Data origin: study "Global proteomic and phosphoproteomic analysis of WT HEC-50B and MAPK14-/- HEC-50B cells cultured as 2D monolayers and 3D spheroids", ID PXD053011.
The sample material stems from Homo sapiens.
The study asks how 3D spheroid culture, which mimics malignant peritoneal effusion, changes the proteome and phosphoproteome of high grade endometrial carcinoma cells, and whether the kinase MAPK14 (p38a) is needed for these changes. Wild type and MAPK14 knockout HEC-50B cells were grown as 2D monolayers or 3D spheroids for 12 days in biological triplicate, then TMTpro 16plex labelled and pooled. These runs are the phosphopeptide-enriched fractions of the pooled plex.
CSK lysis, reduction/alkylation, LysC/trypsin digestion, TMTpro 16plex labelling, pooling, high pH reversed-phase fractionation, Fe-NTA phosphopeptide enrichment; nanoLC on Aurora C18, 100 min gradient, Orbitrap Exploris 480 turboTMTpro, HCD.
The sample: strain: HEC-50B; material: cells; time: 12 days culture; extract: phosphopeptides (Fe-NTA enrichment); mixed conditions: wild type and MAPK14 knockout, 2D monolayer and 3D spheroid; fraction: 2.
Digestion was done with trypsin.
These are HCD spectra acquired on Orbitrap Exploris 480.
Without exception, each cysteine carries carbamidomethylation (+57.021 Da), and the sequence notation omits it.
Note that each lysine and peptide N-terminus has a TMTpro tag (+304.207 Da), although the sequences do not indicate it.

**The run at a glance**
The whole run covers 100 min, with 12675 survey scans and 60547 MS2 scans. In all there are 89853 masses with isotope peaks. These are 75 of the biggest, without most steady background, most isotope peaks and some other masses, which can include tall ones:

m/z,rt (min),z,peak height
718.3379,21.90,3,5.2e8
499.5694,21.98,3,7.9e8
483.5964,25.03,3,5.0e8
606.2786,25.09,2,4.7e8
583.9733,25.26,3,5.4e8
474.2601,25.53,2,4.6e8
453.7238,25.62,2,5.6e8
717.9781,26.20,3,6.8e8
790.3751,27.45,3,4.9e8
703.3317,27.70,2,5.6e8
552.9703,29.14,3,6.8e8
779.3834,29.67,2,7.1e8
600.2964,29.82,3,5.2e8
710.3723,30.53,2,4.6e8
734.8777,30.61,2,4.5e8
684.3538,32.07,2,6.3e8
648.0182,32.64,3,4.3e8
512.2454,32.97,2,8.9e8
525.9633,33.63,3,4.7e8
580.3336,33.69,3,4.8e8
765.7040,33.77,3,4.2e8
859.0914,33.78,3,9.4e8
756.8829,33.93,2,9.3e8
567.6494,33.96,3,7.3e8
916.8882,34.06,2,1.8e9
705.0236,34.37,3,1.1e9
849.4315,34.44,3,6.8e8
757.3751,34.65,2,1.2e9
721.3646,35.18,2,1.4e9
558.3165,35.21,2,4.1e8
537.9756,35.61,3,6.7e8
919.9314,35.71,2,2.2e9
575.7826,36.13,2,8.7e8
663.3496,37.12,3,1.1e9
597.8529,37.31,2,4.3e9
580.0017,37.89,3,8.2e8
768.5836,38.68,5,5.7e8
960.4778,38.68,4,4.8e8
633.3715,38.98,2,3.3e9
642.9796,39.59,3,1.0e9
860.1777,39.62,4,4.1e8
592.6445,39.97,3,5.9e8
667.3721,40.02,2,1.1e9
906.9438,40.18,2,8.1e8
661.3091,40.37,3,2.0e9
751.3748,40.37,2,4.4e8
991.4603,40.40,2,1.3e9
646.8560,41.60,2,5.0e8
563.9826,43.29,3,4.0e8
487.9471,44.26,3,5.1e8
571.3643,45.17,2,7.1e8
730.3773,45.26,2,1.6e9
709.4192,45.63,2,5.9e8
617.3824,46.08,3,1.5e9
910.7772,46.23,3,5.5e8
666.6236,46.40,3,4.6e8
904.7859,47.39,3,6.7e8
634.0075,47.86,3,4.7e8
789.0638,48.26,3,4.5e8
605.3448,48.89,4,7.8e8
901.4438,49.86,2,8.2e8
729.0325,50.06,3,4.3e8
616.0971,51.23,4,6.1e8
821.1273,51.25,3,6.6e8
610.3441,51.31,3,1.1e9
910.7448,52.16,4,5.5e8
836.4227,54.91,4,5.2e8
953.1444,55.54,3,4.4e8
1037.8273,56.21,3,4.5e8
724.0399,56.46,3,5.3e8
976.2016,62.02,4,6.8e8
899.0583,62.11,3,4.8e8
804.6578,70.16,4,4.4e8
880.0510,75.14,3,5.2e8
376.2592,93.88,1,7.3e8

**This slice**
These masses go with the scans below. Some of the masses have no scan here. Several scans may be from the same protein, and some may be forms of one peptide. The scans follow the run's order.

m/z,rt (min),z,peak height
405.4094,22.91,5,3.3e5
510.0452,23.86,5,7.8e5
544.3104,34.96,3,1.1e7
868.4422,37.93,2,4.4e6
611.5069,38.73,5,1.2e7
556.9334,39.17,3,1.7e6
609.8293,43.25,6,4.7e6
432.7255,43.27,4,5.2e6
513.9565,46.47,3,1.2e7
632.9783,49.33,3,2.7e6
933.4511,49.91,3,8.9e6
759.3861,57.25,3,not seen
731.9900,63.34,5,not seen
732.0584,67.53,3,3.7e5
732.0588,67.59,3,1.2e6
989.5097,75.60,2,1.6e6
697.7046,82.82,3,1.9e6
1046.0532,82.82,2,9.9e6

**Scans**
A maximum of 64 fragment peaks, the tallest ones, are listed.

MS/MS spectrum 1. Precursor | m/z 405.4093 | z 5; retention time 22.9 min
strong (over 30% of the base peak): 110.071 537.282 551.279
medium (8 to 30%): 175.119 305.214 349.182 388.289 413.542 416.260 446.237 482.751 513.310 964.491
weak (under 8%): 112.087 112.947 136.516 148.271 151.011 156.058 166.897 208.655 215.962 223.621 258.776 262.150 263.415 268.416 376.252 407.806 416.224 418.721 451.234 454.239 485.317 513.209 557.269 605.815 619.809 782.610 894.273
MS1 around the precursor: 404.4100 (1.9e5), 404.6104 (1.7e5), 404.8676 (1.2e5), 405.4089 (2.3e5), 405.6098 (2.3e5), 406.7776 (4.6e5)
Fragment ions:
mz,ion
110.071,imm. H
112.087,imm. R-NH3
175.119,y1
223.621,y4++
262.150,y2
305.214,cleaved tag
349.182,y3
376.252,b1
413.542,b9+++
418.721,b5++
446.237,y4
451.234,b10+++
454.239,b6++
482.751,b7++
485.317,a2
513.310,b2
551.279,b8++
557.269,y5-H2O
619.809,b9++
964.491,b7
Top hit: AHHGEAGHHLPEPSSR, 99%
Protein: Stanniocalcin-2 (STC2, O76061)

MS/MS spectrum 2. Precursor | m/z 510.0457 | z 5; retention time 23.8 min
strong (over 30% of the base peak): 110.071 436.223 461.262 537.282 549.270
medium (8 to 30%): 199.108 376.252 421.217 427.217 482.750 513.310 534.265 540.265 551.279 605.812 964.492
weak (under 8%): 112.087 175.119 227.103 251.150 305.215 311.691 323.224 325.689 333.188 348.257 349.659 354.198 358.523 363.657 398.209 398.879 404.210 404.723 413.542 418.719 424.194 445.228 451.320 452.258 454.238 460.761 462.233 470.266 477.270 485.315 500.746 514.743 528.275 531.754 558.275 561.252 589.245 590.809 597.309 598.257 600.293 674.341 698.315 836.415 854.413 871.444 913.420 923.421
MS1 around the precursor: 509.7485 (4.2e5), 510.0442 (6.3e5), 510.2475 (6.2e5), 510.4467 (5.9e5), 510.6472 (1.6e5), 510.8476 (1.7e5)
Against scan 1, this peptide measures about 523.18 Da heavier. The peaks in common include scan 1's b2, b5++, b6++, b7, b7++, b8++, b9+++ and y1.
Fragment ions:
mz,ion
110.071,imm. H
112.087,imm. R-NH3
175.119,y1
199.108,int(PE-CO)
227.103,int(PE)
251.150,int(HL)
305.215,cleaved tag
325.689,b3++
333.188,y3
348.257,a1
354.198,b4++
376.252,b1
413.542,b9+++
418.719,b5++
436.223,y8-H3PO4++
445.228,int(GHHL)
454.238,b6++
462.233,y4
482.750,b7++
485.315,a2
500.746,y9-H3PO4++
513.310,b2
549.270,y10-H3PO4++
551.279,b8++
598.257,y10++
605.812,y11-H3PO4++
674.341,y12-H3PO4++
871.444,y8-H3PO4
964.492,b7
Top hit: AHHGEAGHHLPEPS(ph)SRETGR, 55%; AHHGEAGHHLPEPSS(ph)RETGR, 40%
Positional isomers that this scan does not fully resolve.
Protein: Stanniocalcin-2 (STC2, O76061)

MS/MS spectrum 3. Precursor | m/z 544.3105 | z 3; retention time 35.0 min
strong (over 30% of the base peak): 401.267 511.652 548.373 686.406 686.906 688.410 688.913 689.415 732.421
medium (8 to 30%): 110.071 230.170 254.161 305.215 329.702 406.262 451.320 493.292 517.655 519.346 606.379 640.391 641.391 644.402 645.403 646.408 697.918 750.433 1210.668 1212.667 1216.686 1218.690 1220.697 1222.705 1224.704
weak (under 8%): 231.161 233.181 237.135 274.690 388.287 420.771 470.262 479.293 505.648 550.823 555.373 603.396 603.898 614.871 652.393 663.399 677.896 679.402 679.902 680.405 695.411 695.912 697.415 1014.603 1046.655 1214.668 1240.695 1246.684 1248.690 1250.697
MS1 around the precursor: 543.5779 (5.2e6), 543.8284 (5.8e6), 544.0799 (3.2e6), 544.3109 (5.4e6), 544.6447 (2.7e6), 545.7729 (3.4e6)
Fragment ions:
mz,ion
274.690,y2++
305.215,cleaved tag
401.267,y4++
406.262,b1
451.320,y1
493.292,b7-H3PO4++
511.652,precursor-H3PO4+++
519.346,b2
548.373,y2
606.379,b3
663.399,b4
732.421,b5-H3PO4
1014.603,y7-H3PO4
Top hit: TLSGS(ph)PRPK, 99%
Protein: CDK5 and ABL1 enzyme substrate 1 (CABLES1, Q8TDN4)

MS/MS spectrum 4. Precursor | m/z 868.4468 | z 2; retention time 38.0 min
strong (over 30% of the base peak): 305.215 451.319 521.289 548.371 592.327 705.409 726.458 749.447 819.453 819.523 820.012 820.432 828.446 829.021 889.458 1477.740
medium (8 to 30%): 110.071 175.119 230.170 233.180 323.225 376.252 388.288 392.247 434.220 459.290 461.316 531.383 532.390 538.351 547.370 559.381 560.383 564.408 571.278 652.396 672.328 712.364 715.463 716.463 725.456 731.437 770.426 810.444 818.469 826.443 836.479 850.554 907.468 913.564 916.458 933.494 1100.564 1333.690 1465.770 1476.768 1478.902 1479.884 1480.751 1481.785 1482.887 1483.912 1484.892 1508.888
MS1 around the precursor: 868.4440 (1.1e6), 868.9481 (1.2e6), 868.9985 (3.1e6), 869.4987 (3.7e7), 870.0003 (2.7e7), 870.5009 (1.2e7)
Fragment ions:
mz,ion
305.215,cleaved tag
392.247,b1
451.319,y1
521.289,b2
538.351,y2
592.327,b3
652.396,y3
705.409,b4
731.437,y4-H2O
749.447,y4
818.469,y5-H3PO4
819.453,precursor-H3PO4++
820.432,b5
889.458,b6-H3PO4
933.494,y6-H3PO4
1100.564,b8-H3PO4
Top hit: SEALDS(ph)PNSK, 99%
Protein: Ataxin-1-like (ATXN1L, P0C7T5)

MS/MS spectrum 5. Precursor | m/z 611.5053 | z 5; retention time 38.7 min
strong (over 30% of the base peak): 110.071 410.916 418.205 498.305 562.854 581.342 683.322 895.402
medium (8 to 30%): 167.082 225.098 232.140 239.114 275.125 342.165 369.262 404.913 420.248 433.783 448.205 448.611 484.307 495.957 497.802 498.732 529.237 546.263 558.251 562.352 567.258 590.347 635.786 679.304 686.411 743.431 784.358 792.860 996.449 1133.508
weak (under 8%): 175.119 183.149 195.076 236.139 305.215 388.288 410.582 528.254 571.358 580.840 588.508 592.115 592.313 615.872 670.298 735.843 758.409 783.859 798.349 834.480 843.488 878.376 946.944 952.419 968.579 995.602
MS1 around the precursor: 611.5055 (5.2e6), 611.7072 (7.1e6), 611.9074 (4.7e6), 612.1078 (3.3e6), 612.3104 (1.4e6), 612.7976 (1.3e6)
Fragment ions:
mz,ion
110.071,imm. H
175.119,y1
225.098,int(SH)
232.140,y2
239.114,int(HT)
275.125,int(HH)
305.215,cleaved tag
342.165,y6++
369.262,b1++
418.205,y4
433.783,b2++
448.205,y8++
498.305,b3++
498.732,y9++
528.254,y5-H2O
529.237,y5-NH3
546.263,y5
558.251,y10-H2O++
567.258,y10++
581.342,b5-H3PO4++
635.786,y11++
670.298,y12-H2O++
679.304,y12++
683.322,y6
686.411,b7-H3PO4++
735.843,y13++
743.431,b8-H3PO4++
783.859,y14-H2O++
784.358,y14-NH3++
792.860,y14++
798.349,y7
843.488,b10-H3PO4++
878.376,y8-NH3
895.402,y8
995.602,b3
996.449,y9
1133.508,y10
Top hit: KEEPS(ph)PLNLSHHTPDHQGEGR, 99%
Protein: Ataxin-1-like (ATXN1L, P0C7T5)

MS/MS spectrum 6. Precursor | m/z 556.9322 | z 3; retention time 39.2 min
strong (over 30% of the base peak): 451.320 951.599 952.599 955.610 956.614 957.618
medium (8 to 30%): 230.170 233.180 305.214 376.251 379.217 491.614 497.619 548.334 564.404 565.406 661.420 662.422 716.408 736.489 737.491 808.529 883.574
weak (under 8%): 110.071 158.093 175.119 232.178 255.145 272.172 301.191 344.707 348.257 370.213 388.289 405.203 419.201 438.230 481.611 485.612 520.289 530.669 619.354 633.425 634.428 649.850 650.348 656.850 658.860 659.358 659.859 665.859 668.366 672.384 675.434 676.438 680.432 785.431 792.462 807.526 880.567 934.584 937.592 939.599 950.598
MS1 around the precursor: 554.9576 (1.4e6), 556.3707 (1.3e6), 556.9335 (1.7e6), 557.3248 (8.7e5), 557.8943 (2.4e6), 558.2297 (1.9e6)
Fragment ions:
mz,ion
158.093,y1-NH3
175.119,y1
255.145,y2-NH3
272.172,y2
305.214,cleaved tag
344.707,b4-H3PO4++
348.257,a1
376.251,b1
520.289,y4
619.354,y5
716.408,y6
785.431,y7-H3PO4
Top hit: AS(ph)SRS(ph)PVFTPR, 50%; ASS(ph)RS(ph)PVFTPR, 40%
Positional isomers that this scan does not fully resolve.
Protein: Isoform 3 of Guanine nucleotide exchange factor VAV2 (VAV2, P52735-3)

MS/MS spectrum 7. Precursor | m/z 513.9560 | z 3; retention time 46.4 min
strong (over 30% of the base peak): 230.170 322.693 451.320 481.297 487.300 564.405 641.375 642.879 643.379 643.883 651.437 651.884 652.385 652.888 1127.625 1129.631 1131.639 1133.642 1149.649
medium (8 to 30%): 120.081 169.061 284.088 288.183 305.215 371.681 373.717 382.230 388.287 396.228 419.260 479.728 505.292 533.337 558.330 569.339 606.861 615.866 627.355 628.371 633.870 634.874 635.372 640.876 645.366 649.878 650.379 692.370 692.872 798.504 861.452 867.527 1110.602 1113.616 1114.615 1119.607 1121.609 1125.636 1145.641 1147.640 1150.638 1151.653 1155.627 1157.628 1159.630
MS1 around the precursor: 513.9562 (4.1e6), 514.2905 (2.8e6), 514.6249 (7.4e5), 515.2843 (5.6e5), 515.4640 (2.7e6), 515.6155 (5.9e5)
Fragment ions:
mz,ion
120.081,imm. F
288.183,b2++
305.215,cleaved tag
322.693,b3-H3PO4++
371.681,b3++
396.228,b4-H3PO4++
419.260,b1
451.320,y1
479.728,b5-H2O++
481.297,precursor-H3PO4+++
558.330,b2-NH3
564.405,y2
651.437,y3
798.504,y4
867.527,y5-H3PO4
1121.609,y6
Top hit: NRS(ph)FSLK, 99%
Protein: ATP-dependent RNA helicase DDX39A (DDX39A, O00148) (or a close relative)

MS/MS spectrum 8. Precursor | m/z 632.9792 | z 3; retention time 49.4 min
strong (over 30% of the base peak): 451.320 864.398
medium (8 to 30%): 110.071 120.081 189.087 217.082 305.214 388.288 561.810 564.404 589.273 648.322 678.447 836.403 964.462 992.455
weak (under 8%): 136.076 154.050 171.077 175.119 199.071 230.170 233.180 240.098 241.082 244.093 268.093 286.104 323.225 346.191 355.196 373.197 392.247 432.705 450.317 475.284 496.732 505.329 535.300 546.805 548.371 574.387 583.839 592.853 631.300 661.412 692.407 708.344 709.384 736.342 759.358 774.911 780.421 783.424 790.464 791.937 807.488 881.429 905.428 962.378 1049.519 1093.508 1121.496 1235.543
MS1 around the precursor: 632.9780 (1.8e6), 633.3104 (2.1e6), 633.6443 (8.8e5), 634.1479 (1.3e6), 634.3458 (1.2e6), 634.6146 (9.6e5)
Fragment ions:
mz,ion
136.076,imm. Y
175.119,y1
305.214,cleaved tag
496.732,y10++
574.387,b2
631.300,y6-NH3
648.322,y6
759.358,y7-H2O
905.428,y9
992.455,y10
Top hit: LRSY(ph)SAGEASEVSR as its M+1 isotope, 30%; LRS(ph)YSAGEASEVSR as its M+1 isotope, 5%
Positional isomers that this scan does not fully resolve.
Protein: E3 ubiquitin-protein ligase HECW1 (HECW1, Q76N89), if the peptide is right

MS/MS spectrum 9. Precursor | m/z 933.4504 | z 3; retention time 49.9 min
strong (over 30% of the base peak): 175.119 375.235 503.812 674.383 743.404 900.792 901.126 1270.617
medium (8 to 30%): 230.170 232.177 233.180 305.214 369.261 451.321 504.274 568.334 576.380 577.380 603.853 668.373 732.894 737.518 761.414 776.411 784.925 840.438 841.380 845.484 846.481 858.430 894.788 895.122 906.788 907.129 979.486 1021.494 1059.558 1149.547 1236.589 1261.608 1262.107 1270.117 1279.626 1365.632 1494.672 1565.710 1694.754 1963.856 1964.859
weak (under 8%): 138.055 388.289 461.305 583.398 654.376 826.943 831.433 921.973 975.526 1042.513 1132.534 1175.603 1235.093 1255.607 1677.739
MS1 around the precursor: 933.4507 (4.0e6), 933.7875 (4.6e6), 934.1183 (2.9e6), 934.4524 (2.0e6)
Fragment ions:
mz,ion
175.119,y1
305.214,cleaved tag
369.261,b1++
375.235,y3
503.812,b4++
504.274,y4
568.334,b5++
603.853,b6++
668.373,b7++
674.383,y6
732.894,b8++
737.518,b1
743.404,y7-H3PO4
776.411,b9++
831.433,b10-H2O++
840.438,b10++
841.380,y7
858.430,y8-H3PO4
900.792,precursor-H3PO4+++
901.126,precursor-H3PO4+++ iso1
921.973,b11++
979.486,b12++
1021.494,y9-H3PO4
1042.513,b14-H3PO4++
1149.547,y10-H3PO4
1236.589,y11-H3PO4
1365.632,y12-H3PO4
1494.672,y13-H3PO4
1565.710,y14-H3PO4
1694.754,y15-H3PO4
1963.856,y18-H3PO4
1964.859,y18-H3PO4 iso1
Top hit: KGPDEAEESQYDS(ph)GIESLR, 99%
Protein: NF-kappa-B inhibitor epsilon (NFKBIE, O00221)

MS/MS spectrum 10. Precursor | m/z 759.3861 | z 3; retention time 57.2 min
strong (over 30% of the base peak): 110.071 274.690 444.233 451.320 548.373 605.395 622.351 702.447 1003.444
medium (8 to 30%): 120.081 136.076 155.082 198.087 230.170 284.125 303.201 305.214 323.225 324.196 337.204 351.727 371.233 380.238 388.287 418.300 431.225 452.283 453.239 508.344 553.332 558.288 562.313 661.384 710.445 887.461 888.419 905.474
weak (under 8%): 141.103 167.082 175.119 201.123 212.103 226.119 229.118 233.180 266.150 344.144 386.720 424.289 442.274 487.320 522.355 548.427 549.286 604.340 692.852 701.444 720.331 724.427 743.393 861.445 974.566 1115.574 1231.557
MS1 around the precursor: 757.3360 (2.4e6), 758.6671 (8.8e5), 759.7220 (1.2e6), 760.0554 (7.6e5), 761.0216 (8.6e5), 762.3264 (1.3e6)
Fragment ions:
mz,ion
120.081,imm. F
155.082,int(GP)
201.123,int(DL-CO)
212.103,int(GPG)
226.119,int(AGP)
229.118,int(DL)
274.690,y2++
284.125,int(PAD)
303.201,y3++
305.214,cleaved tag
344.144,int(DLD)
351.727,y4++
380.238,y5++
424.289,a1
451.320,y1
452.283,b1
548.373,y2
553.332,b2
605.395,y3
622.351,b3-H3PO4
702.447,y4
720.331,b3
888.419,b5
905.474,b6-H3PO4
974.566,y8
1003.444,b6
1231.557,b8
Top hit: FTS(ph)PADLDASGAGPGPK, 98%
Protein: Isoform 3 of Guanine nucleotide exchange factor VAV2 (VAV2, P52735-3) (or a close relative)

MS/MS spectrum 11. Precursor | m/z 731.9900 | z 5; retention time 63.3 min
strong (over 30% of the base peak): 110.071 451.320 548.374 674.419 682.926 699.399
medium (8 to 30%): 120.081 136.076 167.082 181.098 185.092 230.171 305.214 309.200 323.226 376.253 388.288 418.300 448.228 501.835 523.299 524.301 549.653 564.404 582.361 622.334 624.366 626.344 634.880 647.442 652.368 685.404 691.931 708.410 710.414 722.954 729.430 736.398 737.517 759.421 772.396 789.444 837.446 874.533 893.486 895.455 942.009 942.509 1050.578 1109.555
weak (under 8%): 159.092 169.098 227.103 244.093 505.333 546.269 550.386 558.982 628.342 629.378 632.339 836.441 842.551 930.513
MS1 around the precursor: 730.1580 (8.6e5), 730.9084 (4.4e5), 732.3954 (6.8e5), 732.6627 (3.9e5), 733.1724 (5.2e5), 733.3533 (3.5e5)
Fragment ions:
mz,ion
110.071,imm. H
120.081,imm. F
305.214,cleaved tag
376.253,b1
451.320,y1
582.361,y2
624.366,b3
628.342,y14+++
634.880,b6++
699.399,b7++
729.430,y3
789.444,b9-H3PO4++
836.441,b5
837.446,b5 iso1
893.486,y13++
942.009,y14++
942.509,y14++ iso1
1050.578,y6
Top hit: ATFPDKEPT(ph)PPPITSSHLPSHFMK as its M+1 isotope, 99%
Protein: Ataxin-1-like (ATXN1L, P0C7T5)

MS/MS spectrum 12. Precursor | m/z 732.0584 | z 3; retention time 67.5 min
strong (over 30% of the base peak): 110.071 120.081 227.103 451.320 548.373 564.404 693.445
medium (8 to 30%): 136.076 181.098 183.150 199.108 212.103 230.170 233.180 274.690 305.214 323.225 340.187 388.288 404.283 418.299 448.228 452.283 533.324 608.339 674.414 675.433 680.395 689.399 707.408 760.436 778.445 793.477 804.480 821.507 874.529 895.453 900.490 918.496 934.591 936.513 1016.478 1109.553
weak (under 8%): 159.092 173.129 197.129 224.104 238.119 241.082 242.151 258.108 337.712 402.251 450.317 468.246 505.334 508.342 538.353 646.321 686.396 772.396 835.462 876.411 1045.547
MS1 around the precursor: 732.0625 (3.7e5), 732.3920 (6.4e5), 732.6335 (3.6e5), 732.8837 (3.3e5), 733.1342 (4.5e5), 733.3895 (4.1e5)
Fragment ions:
mz,ion
120.081,imm. F
181.098,int(TP-H2O)
199.108,int(TP)
227.103,int(PE)
242.151,int(IQ)
258.108,int(QE)
305.214,cleaved tag
340.187,int(PEI)
402.251,y4-H2O++
451.320,y1
452.283,b1
468.246,int(PEIQ)
564.404,y2
608.339,b3-H3PO4
675.433,y3-H2O
686.396,y10-H2O++
693.445,y3
707.408,b4-H3PO4
778.445,b5-H3PO4
804.480,y4-NH3
821.507,y4
835.462,b6-H3PO4
876.411,b5
934.591,y5
936.513,b7-H3PO4
1016.478,b7-H2O
Top hit: FSS(ph)VAGTPEIQELK, 65%; FS(ph)SVAGTPEIQELK, 30%
Positional isomers that this scan does not fully resolve.
Protein: Inhibitor of nuclear factor kappa-B kinase subunit epsilon (IKBKE, Q14164)

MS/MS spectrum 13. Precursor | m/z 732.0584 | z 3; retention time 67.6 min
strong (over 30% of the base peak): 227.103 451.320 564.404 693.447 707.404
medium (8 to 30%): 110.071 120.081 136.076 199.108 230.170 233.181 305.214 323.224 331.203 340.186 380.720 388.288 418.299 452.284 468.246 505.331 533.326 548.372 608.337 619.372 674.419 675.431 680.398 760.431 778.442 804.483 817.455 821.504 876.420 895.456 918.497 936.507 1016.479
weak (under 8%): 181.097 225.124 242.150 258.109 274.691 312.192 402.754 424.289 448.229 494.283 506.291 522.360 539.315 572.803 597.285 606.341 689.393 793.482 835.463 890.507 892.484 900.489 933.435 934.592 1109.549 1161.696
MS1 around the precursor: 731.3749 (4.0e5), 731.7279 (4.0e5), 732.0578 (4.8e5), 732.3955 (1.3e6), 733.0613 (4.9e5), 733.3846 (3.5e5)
Fragment ions:
mz,ion
120.081,imm. F
181.097,int(TP-H2O)
199.108,int(TP)
227.103,int(PE)
242.150,int(IQ)
258.109,int(QE)
305.214,cleaved tag
340.186,int(PEI)
424.289,a1
451.320,y1
452.284,b1
468.246,int(PEIQ)
539.315,b2
564.404,y2
597.285,int(PEIQE)
608.337,b3-H3PO4
675.431,y3-H2O
693.447,y3
707.404,b4-H3PO4
778.442,b5-H3PO4
804.483,y4-NH3
821.504,y4
835.463,b6-H3PO4
876.420,b5
933.435,b6
934.592,y5
936.507,b7-H3PO4
1016.479,b7-H2O
Top hit: FSS(ph)VAGTPEIQELK, 98%
Protein: Inhibitor of nuclear factor kappa-B kinase subunit epsilon (IKBKE, Q14164)

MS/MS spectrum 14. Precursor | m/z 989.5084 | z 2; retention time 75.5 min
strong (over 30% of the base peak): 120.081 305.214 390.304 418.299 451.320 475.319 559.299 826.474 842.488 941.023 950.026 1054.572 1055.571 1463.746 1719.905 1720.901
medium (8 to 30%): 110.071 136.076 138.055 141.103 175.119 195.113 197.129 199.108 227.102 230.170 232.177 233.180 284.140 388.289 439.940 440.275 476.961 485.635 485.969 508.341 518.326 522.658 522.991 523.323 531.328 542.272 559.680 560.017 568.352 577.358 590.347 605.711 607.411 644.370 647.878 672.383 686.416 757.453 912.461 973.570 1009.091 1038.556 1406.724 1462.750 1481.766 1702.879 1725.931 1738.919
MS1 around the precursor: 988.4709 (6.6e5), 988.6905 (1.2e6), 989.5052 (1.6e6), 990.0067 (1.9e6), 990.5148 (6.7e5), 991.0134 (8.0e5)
Fragment ions:
mz,ion
175.119,y1
305.214,cleaved tag
390.304,a1
418.299,b1
475.319,b2
542.272,y4-NH3
559.299,y4
672.383,y5
686.416,b4
757.453,b5
826.474,b6-H3PO4
842.488,y7
1038.556,b8-H3PO4
1054.572,y9
1462.750,y14-H3PO4
Top hit: LGPNAS(ph)PDGLIPWTR, 99%
Protein: Signal transducer and activator of transcription 1-alpha/beta (STAT1, P42224)

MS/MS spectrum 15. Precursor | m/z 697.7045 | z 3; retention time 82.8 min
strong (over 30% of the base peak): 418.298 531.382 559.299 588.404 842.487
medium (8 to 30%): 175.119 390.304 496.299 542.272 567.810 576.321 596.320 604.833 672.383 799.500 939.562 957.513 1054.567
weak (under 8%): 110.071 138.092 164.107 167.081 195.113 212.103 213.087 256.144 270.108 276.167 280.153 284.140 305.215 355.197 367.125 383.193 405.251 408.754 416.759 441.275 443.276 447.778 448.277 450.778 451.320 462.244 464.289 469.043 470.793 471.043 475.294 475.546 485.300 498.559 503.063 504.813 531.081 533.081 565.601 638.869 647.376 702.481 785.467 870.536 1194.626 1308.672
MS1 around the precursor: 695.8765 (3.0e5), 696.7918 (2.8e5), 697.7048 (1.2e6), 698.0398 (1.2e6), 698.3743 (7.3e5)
Against scan 14, the neutral mass is about 113.09 Da heavier. The peaks in common include that scan's b1, y1, y4, y5, y7 and y9. Shifted by that mass: scan 14's b2 to 588.404 (b3 here), b4 to 799.500 (b5 here), b5 to 870.536 (b6 here).
Fragment ions:
mz,ion
175.119,y1
212.103,int(PN)
213.087,int(PD)
256.144,int(PW-CO)
270.108,int(PDG)
276.167,y2
280.153,y4++
284.140,int(PW)
305.215,cleaved tag
383.193,int(PDGL)
390.304,a1
418.298,b1
462.244,y3
531.382,b2
542.272,y4-NH3
559.299,y4
588.404,b3
672.383,y5
785.467,y6
799.500,b5
842.487,y7
870.536,b6
939.562,b7-H3PO4
957.513,y8
1054.567,y9
1194.626,y11-H3PO4
1308.672,y12-H3PO4
Top hit: LLGPNAS(ph)PDGLIPWTR, 99%
Protein: Signal transducer and activator of transcription 1-alpha/beta (STAT1, P42224)

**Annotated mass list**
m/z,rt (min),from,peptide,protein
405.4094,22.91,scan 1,AHHGEAGHHLPEPSSR,STC2
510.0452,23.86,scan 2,AHHGEAGHHLPEPS(ph)SRETGR (site uncertain),STC2
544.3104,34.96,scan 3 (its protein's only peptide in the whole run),TLSGS(ph)PRPK,CABLES1 (rests on one peptide)
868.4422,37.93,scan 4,SEALDS(ph)PNSK,ATXN1L
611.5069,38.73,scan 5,KEEPS(ph)PLNLSHHTPDHQGEGR,ATXN1L
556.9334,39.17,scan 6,AS(ph)SRS(ph)PVFTPR (site uncertain),VAV2
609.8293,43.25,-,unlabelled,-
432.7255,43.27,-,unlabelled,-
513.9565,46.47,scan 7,NRS(ph)FSLK,DDX39A (or a close relative)
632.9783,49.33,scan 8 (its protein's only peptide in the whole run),LRSY(ph)SAGEASEVSR as its M+1 isotope (only a guess),"HECW1, if the peptide is right (rests on one peptide)"
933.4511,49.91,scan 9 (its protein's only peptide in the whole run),KGPDEAEESQYDS(ph)GIESLR,NFKBIE (rests on one peptide)
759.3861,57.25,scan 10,FTS(ph)PADLDASGAGPGPK,VAV2 (or a close relative)
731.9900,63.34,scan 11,ATFPDKEPT(ph)PPPITSSHLPSHFMK as its M+1 isotope,ATXN1L
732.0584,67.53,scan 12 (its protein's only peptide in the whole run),FSS(ph)VAGTPEIQELK (site uncertain),IKBKE (rests on one peptide)
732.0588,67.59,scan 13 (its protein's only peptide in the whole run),FSS(ph)VAGTPEIQELK,IKBKE (rests on one peptide)
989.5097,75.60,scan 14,LGPNAS(ph)PDGLIPWTR,STAT1
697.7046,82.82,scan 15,LLGPNAS(ph)PDGLIPWTR,STAT1
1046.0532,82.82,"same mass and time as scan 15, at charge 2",LLGPNAS(ph)PDGLIPWTR,STAT1

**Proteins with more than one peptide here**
- Scans 1 and 2: 2 peptides of Stanniocalcin-2 (STC2, O76061). These scans cover residues 237-256 of its 302 residues.
- Scans 4, 5 and 11: 3 peptides of Ataxin-1-like (ATXN1L, P0C7T5). These scans cover residues 284-293, 357-377 and 448-471 of its 689 residues.
- Scans 6 and 10: 2 peptides of Isoform 3 of Guanine nucleotide exchange factor VAV2 (VAV2, P52735-3). These scans cover residues 564-580 and 767-777 of its 839 residues. 1 of the peptides could also come from a close relative.
- Scans 14 and 15: 2 peptides of Signal transducer and activator of transcription 1-alpha/beta (STAT1, P42224). These scans cover residues 526-541 of its 750 residues.